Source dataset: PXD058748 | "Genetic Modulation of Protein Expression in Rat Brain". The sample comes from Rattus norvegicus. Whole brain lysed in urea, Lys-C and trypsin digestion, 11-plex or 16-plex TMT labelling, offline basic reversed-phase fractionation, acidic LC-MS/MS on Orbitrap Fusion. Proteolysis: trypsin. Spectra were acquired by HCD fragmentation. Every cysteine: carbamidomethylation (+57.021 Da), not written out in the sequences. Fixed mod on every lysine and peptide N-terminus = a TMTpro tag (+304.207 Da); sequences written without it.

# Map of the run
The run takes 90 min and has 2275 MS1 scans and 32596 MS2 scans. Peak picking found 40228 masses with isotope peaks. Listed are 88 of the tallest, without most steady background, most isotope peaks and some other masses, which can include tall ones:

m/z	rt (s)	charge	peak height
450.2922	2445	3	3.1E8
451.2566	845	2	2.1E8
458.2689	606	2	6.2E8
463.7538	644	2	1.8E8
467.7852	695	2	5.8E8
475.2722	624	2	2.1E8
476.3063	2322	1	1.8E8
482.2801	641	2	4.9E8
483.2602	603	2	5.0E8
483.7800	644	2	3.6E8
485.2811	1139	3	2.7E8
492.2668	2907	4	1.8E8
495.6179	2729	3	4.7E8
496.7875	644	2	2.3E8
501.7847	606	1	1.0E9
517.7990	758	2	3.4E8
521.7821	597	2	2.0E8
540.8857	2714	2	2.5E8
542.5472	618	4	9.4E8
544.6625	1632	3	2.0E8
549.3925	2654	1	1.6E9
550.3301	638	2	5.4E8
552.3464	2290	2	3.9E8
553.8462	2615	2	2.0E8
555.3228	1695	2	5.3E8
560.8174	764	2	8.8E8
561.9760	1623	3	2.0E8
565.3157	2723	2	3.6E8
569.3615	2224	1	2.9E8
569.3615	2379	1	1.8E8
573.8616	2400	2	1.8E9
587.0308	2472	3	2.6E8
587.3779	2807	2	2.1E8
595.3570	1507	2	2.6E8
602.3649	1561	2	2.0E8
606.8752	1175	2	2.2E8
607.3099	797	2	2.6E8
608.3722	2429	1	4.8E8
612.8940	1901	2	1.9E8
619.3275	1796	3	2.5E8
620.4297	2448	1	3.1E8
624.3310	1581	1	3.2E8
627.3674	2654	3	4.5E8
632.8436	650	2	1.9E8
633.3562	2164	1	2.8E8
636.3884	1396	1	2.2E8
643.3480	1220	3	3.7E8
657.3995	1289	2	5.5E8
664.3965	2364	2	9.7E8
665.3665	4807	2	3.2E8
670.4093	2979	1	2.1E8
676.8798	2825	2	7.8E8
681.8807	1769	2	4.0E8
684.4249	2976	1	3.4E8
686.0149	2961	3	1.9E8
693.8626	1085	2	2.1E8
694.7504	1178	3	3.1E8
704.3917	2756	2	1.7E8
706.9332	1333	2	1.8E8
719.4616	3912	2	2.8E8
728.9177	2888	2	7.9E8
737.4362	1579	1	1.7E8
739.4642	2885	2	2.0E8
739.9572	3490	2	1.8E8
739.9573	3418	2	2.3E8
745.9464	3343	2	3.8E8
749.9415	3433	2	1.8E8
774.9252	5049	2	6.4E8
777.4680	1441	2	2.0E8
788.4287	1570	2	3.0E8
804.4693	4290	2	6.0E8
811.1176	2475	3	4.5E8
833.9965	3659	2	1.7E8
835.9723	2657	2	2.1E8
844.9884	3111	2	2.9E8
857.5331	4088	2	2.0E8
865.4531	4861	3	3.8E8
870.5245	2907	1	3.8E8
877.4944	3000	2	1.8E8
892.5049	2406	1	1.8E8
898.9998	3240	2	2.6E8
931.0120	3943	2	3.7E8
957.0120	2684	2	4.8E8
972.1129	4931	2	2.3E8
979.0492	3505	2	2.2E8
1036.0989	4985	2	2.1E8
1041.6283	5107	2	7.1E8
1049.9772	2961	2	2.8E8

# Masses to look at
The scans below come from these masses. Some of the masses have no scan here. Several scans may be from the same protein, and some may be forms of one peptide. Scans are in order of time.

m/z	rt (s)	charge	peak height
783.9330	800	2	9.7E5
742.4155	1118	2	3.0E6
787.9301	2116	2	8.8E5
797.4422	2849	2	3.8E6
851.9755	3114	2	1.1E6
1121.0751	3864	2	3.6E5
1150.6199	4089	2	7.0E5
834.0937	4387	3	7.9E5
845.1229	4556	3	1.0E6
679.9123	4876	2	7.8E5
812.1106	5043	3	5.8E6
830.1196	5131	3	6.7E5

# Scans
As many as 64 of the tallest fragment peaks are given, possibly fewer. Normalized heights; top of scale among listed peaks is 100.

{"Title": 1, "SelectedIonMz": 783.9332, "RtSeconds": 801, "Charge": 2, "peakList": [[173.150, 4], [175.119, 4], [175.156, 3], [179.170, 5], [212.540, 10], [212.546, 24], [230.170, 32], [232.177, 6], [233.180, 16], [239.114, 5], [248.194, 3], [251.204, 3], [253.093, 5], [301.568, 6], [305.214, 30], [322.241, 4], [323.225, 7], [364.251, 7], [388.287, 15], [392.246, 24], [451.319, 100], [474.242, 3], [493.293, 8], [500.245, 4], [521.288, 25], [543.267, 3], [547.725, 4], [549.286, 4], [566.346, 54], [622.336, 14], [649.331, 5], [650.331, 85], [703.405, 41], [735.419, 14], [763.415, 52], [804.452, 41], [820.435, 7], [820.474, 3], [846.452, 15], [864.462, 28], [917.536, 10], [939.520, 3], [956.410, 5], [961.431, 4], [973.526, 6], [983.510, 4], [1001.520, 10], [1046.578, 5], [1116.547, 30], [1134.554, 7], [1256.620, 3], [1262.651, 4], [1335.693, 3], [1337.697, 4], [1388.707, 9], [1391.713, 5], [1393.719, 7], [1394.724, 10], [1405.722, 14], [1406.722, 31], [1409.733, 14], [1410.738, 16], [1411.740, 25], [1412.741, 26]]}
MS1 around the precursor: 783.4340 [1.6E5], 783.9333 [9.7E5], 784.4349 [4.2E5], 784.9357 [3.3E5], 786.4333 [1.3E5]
Peak assignments:
451.319	y1+
566.346	y2+
703.405	y3+
804.452	y4+
917.536	y5+
1046.578	y6+
392.246	b1+
521.288	b2+
650.331	b3+
763.415	b4+
864.462	b5+
1001.520	b6+
1116.547	b7+
846.452	b5-H2O+
983.510	b6-H2O+
364.251	a1+
493.293	a2+
622.336	a3+
735.419	a4+
973.526	a6+
239.114	TH internal
253.093	HD internal
305.214	cleaved tag
Shortlist:
1. SEEITHDK [99%]

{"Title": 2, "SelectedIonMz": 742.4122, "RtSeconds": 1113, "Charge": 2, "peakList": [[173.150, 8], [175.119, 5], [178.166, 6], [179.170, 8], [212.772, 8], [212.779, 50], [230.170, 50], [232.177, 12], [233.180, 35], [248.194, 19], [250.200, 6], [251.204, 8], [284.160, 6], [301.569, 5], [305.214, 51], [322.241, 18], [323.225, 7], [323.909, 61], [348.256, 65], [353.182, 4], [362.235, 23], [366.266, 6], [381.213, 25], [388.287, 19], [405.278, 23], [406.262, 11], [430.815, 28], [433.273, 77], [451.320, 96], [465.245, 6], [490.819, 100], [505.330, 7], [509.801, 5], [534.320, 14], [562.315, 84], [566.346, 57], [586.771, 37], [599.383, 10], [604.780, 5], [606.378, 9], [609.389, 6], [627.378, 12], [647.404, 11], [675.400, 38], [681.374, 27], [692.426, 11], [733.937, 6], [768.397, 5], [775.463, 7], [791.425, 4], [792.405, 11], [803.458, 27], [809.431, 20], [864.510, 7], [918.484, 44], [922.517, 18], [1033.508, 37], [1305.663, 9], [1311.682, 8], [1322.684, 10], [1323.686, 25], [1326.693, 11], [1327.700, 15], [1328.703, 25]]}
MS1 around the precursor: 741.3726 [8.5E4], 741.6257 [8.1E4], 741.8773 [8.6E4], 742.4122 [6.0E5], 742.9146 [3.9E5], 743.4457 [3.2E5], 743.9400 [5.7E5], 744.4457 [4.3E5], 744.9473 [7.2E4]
Peak assignments:
451.320	y1+
566.346	y2+
681.374	y3+
809.431	y4+
922.517	y5+
433.273	b1+
562.315	b2+
675.400	b3+
803.458	b4+
918.484	b5+
1033.508	b6+
791.425	y4-H2O+
792.405	y4-NH3+
405.278	a1+
534.320	a2+
647.404	a3+
775.463	a4+
305.214	cleaved tag
Shortlist:
1. QELQDDK [90%]

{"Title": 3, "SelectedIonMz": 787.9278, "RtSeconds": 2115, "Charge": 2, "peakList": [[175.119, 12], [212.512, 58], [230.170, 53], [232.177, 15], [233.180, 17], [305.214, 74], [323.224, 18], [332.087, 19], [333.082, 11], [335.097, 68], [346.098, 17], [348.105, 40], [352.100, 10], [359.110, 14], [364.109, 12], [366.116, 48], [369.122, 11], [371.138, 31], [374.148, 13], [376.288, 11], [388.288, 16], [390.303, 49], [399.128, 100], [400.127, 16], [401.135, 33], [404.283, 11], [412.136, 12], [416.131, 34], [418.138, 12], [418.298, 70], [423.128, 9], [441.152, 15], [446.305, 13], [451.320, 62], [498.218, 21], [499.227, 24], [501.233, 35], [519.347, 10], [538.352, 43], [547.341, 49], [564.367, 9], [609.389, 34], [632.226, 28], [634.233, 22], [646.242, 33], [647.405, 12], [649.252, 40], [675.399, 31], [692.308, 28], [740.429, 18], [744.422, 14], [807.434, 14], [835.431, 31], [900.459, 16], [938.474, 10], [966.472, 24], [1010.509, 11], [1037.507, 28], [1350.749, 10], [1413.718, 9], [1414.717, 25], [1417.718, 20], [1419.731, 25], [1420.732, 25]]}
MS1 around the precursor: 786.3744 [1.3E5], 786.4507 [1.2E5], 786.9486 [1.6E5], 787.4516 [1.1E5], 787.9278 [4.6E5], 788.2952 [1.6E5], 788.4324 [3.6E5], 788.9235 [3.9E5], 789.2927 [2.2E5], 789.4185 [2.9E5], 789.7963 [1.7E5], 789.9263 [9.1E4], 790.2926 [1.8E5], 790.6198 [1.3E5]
Peak assignments:
451.320	y1+
538.352	y2+
609.389	y3+
740.429	y4+
900.459	y5+
418.298	b1+
547.341	b2+
675.399	b3+
835.431	b4+
966.472	b5+
1037.507	b6+
1010.509	y6-H2O+
390.303	a1+
519.347	a2+
647.405	a3+
807.434	a4+
938.474	a5+
400.127	EQC-H2O internal
418.138	EQC internal
305.214	cleaved tag
Shortlist:
1. LEQCMASK [99%]

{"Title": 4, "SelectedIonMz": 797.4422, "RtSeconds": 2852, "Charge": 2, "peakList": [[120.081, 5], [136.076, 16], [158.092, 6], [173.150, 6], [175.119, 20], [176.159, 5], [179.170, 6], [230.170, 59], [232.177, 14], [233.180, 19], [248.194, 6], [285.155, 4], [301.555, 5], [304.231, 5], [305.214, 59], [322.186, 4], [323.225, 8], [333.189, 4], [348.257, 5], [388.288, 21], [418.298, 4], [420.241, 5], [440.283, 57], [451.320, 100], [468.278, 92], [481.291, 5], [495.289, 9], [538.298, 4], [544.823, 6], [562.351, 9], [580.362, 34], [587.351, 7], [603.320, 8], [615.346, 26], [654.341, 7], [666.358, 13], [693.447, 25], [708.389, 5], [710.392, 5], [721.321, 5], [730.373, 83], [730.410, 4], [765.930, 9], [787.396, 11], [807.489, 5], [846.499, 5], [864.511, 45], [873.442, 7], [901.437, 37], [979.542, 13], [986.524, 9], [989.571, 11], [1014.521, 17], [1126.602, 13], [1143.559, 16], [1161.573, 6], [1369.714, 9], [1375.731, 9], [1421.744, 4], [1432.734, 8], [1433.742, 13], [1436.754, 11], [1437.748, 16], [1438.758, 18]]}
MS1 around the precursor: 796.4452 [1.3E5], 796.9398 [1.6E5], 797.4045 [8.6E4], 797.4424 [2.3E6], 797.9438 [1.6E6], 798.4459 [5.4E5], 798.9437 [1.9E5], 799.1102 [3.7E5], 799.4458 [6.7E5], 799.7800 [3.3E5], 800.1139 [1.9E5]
Peak assignments:
451.320	y1+
580.362	y2+
693.447	y3+
807.489	y4+
864.511	y5+
979.542	y6+
1126.602	y7+
468.278	b1+
615.346	b2+
730.373	b3+
787.396	b4+
901.437	b5+
1014.521	b6+
1143.559	b7+
562.351	y2-H2O+
846.499	y5-H2O+
440.283	a1+
587.351	a2+
873.442	a5+
986.524	a6+
285.155	GNL internal
120.081	imm F
136.076	imm Y
305.214	cleaved tag
Shortlist:
1. YFDGNLEK [99%]

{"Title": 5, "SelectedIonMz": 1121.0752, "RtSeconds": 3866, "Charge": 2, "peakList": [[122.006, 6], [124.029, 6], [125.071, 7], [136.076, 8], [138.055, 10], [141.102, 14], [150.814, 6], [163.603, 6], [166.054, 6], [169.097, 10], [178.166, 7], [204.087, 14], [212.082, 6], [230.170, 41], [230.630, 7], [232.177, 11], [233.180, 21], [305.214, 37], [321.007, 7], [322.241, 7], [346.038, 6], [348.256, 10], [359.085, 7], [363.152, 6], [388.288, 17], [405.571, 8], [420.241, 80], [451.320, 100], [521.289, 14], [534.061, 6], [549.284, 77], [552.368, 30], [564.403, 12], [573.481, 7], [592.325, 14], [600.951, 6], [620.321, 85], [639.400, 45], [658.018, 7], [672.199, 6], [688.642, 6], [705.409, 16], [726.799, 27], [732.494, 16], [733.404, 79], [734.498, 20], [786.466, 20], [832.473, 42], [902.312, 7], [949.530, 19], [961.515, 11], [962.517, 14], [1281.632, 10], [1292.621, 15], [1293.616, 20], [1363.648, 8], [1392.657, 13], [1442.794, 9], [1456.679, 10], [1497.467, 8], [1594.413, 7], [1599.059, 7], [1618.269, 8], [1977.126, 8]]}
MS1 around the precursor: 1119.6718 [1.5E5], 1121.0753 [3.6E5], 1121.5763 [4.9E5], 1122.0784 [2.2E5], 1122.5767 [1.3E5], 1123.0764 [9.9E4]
Peak assignments:
451.320	y1+
552.368	y2+
639.400	y3+
786.466	y4+
949.530	y5+
420.241	b1+
549.284	b2+
620.321	b3+
733.404	b4+
832.473	b5+
961.515	b6+
1292.621	b9+
1392.657	y9-NH3+
521.289	a2+
592.325	a3+
705.409	a4+
136.076	imm Y
305.214	cleaved tag
1293.616	b9+ 13C
Shortlist:
1. DEALVESEDYFSTK [99%]

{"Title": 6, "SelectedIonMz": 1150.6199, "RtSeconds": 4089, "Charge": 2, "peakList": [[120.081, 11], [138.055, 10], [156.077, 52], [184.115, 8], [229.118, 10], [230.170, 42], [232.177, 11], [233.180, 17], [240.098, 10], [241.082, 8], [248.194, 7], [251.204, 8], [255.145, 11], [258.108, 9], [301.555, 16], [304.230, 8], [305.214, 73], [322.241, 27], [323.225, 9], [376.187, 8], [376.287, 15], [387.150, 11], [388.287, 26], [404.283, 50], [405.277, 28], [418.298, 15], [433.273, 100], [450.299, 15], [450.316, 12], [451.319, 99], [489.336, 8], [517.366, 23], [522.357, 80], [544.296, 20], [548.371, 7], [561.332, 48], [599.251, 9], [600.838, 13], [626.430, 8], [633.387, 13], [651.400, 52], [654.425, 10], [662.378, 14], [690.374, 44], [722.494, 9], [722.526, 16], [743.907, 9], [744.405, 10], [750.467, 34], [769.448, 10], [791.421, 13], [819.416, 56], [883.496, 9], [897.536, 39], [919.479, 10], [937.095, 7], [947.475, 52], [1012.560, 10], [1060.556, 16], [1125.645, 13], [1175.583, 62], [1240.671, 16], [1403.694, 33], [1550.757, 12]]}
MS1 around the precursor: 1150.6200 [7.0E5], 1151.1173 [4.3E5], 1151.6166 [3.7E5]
Peak assignments:
451.319	y1+
522.357	y2+
651.400	y3+
750.467	y4+
897.536	y5+
1012.560	y6+
1125.645	y7+
1240.671	y8+
433.273	b1+
561.332	b2+
690.374	b3+
819.416	b4+
947.475	b5+
1060.556	b6+
1175.583	b7+
1403.694	b9+
1550.757	b10+
633.387	y3-H2O+
405.277	a1+
662.378	a3+
791.421	a4+
919.479	a5+
229.118	LD internal
240.098	QE-H2O internal
258.108	QE internal
376.187	LDF internal
387.150	QEE internal
120.081	imm F
305.214	cleaved tag
Shortlist:
1. QQEEQLDLDFVEAK [99%]

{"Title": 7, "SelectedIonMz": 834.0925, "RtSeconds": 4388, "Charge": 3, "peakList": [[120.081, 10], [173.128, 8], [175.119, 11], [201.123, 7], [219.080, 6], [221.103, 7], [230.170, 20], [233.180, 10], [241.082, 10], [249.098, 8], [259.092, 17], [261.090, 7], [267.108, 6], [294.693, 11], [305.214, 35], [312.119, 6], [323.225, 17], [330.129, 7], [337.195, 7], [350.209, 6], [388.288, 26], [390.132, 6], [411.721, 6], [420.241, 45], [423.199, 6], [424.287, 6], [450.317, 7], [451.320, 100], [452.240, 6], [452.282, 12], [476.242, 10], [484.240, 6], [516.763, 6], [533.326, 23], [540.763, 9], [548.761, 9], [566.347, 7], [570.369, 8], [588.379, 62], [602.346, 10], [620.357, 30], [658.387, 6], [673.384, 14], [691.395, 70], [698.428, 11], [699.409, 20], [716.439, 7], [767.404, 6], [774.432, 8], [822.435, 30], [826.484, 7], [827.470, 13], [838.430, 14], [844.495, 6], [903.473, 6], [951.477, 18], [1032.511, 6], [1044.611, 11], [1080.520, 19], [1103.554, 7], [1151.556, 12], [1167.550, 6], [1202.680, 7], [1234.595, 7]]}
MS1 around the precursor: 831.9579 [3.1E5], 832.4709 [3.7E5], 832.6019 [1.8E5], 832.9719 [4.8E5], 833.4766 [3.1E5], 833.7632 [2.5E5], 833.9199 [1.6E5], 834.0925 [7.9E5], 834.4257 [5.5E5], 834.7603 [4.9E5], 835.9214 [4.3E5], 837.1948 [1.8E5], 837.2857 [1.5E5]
Peak assignments:
451.320	y1+
588.379	y2+
294.693	y2++
716.439	y3+
844.495	y4+
1044.611	y6+
1202.680	y8+
420.241	b1+
533.326	b2+
620.357	b3+
691.395	b4+
822.435	b5+
951.477	b6+
1080.520	b7+
1151.556	b8+
570.369	y2-H2O+
698.428	y3-H2O+
699.409	y3-NH3+
350.209	y3-NH3++
826.484	y4-H2O+
827.470	y4-NH3+
1032.511	y16-NH3++
602.346	b3-H2O+
673.384	b4-H2O+
1234.595	b9-CH4SO+
173.128	IS-CO internal
201.123	IS internal
219.080	AM(ox) internal
241.082	EE-H2O internal
259.092	EE internal
261.090	ME internal
312.119	EEA-H2O internal
330.129	EEA internal
390.132	MEE internal
305.214	cleaved tag
Shortlist:
1. DISAMEEAM(ox)SASLQQHK [99%]

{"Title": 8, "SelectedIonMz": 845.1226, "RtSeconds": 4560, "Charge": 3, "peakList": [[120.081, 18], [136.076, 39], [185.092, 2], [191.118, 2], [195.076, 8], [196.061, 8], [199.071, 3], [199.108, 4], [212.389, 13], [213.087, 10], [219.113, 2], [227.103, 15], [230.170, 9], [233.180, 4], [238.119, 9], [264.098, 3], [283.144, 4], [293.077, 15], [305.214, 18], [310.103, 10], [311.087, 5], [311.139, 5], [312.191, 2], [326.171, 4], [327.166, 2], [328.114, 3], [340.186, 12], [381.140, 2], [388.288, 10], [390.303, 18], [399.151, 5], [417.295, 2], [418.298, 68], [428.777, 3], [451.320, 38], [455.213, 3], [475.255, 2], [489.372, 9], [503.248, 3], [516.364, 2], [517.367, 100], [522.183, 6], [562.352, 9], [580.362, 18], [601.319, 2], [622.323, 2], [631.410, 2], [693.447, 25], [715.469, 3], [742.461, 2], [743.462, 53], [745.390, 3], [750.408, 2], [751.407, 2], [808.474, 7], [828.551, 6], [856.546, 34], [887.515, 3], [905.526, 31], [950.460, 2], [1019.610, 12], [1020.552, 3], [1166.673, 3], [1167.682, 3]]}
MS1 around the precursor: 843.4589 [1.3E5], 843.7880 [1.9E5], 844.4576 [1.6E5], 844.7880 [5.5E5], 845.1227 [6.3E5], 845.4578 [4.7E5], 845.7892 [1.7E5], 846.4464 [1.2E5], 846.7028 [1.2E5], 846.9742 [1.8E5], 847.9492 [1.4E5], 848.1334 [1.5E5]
Peak assignments:
451.320	y1+
580.362	y2+
693.447	y3+
808.474	y4+
905.526	y5+
1020.552	y6+
418.298	b1+
517.367	b2+
743.462	b4+
856.546	b5+
1019.610	b6+
1166.673	b7+
562.352	y2-H2O+
887.515	y5-H2O+
390.303	a1+
489.372	a2+
715.469	a4+
828.551	a5+
185.092	DP-CO internal
191.118	FA-CO internal
199.108	PE-CO internal
213.087	DP internal
219.113	FA internal
227.103	PE internal
283.144	YF-CO internal
311.139	YF internal
326.171	VPE internal
328.114	DPD internal
340.186	PEI internal
455.213	PDLE internal
503.248	PEIY internal
120.081	imm F
136.076	imm Y
305.214	cleaved tag
1167.682	b7+ 13C
Shortlist:
1. LVPEIYFAEM(ox)DPDLEK [90%]

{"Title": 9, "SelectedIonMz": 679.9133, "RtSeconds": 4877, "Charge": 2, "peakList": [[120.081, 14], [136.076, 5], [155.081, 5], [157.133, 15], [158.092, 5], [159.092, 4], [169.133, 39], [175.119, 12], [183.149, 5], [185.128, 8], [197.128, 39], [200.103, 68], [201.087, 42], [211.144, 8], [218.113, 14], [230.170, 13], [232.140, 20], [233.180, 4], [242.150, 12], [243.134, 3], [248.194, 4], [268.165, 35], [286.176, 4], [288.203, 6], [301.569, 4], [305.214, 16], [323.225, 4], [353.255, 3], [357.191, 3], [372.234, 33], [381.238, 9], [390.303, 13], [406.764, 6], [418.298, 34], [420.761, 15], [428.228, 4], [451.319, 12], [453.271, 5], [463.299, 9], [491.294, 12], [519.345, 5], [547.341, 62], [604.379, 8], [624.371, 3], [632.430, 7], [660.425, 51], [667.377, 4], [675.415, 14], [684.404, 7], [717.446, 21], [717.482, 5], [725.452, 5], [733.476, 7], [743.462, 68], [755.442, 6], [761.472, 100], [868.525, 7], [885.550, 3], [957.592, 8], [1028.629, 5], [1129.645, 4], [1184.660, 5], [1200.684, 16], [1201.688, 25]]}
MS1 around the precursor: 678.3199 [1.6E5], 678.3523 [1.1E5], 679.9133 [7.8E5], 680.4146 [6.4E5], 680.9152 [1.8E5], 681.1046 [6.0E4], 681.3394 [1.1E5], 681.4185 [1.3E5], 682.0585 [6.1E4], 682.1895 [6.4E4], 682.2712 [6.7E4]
Peak assignments:
175.119	y1+
232.140	y2+
684.404	y6+
755.442	y7+
868.525	y8+
491.294	b1+
604.379	b2+
675.415	b3+
885.550	b5+
158.092	y1-NH3+
667.377	y6-NH3+
463.299	a1+
159.092	imm W
305.214	cleaved tag
Shortlist:
1. WLAPLLEGR [90%]

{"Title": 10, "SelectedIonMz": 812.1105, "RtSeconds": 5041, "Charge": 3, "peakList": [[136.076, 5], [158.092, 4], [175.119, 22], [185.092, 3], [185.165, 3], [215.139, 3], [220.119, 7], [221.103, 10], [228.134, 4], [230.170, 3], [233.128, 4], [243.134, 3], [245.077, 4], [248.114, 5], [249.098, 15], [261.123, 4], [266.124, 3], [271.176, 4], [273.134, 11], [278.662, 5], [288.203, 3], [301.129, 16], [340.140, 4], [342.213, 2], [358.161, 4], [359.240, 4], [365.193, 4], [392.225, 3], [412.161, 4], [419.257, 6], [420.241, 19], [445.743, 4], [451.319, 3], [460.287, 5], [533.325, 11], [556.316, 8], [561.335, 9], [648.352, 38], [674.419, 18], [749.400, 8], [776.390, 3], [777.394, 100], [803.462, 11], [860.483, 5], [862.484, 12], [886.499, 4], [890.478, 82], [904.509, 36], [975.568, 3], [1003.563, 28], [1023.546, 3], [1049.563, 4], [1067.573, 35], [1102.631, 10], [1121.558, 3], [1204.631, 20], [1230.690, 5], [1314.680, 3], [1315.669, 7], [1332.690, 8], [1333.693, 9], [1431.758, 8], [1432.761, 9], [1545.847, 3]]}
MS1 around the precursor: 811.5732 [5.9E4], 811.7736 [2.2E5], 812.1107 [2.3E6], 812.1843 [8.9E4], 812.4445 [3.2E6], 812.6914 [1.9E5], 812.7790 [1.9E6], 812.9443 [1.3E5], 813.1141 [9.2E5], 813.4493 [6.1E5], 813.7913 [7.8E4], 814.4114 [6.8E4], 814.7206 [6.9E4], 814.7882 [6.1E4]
Peak assignments:
175.119	y1+
288.203	y2+
359.240	y3+
460.287	y4+
561.335	y5+
674.419	y6+
803.462	y7+
904.509	y8+
1067.573	y9+
1204.631	y10+
1332.690	y11+
1431.758	y12+
420.241	b1+
533.325	b2+
648.352	b3+
777.394	b4+
890.478	b5+
1003.563	b6+
1102.631	b7+
1230.690	b8+
158.092	y1-NH3+
271.176	y2-NH3+
342.213	y3-NH3+
886.499	y8-H2O+
1049.563	y9-H2O+
1314.680	y11-H2O+
1315.669	y11-NH3+
749.400	a4+
862.484	a5+
975.568	a6+
215.139	LT internal
228.134	VQ internal
243.134	EL internal
245.077	DE internal
266.124	QH internal
273.134	HY-CO internal
301.129	HY internal
358.161	LDE internal
365.193	VQH internal
136.076	imm Y
1333.693	y11+ 13C
1432.761	y12+ 13C
Shortlist:
1. DLDELIVQHYTELTTAIR [99%]

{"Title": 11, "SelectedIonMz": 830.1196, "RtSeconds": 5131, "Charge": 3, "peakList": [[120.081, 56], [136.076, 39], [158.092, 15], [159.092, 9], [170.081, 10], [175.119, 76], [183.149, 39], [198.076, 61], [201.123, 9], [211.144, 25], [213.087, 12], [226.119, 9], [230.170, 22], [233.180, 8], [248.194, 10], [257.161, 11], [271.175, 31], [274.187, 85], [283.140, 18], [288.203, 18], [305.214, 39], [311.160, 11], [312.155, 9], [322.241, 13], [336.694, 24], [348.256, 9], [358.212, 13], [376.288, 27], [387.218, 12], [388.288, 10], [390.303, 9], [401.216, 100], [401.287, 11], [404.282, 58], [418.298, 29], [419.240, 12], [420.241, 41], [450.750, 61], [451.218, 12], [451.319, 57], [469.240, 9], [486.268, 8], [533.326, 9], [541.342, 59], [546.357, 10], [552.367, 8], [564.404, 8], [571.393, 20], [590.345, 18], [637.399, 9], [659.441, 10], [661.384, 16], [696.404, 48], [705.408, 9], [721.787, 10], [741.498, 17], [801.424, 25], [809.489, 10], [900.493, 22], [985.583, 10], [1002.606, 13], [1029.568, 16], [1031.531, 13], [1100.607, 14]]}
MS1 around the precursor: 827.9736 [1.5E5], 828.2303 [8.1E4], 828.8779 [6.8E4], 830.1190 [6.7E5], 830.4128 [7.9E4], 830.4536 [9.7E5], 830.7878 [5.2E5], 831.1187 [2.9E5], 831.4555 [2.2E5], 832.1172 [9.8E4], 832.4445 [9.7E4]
Peak assignments:
175.119	y1+
274.187	y2+
486.268	y4+
696.404	y6+
809.489	y7+
1029.568	y9+
1100.607	y10+
404.282	b1+
541.342	b2+
271.175	b2++
336.694	b3++
801.424	b4+
401.216	b4++
900.493	b5+
450.750	b5++
1031.531	b6+
158.092	y1-NH3+
257.161	y2-NH3+
469.240	y4-NH3+
376.288	a1+
183.149	PL-CO internal
211.144	PL internal
213.087	PD internal
312.155	PDV internal
358.212	PLF internal
120.081	imm F
136.076	imm Y
305.214	cleaved tag
Shortlist:
1. VHMEVMPLFAGYLPLPDVR [99%]

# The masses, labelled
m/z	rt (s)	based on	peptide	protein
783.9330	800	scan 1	SEEITHDK	Ubr1
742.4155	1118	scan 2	QELQDDK	Tpr
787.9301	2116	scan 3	LEQCMASK	Exoc4
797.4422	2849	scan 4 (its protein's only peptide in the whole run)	YFDGNLEK	Arih1 (rests on one peptide)
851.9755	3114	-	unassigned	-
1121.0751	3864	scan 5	DEALVESEDYFSTK	Trappc10
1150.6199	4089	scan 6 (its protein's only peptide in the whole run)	QQEEQLDLDFVEAK	Sipa1l2 (rests on one peptide)
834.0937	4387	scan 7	DISAMEEAM(ox)SASLQQHK	Exoc4
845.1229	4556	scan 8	LVPEIYFAEM(ox)DPDLEK	Ubr1
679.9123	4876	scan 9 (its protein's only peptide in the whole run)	WLAPLLEGR	Acad10 (rests on one peptide)
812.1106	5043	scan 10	DLDELIVQHYTELTTAIR	Exoc4
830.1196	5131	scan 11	VHMEVMPLFAGYLPLPDVR	Trappc10

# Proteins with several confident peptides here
- Scans 1 and 8: 2 peptides of E3 ubiquitin-protein ligase (Ubr1, D5MTG9). These scans cover residues 46-61 and 1010-1017 of its 1757 residues.
- Scans 3, 7 and 10: 3 peptides of Exocyst complex component 4 (Exoc4, Q62824). These scans cover residues 57-74, 141-148 and 821-837 of its 975 residues.
- Scans 5 and 11: 2 peptides of Trafficking protein particle complex subunit 10 (Trappc10, F1MAQ4). These scans cover residues 1098-1111 and 1145-1163 of its 1259 residues.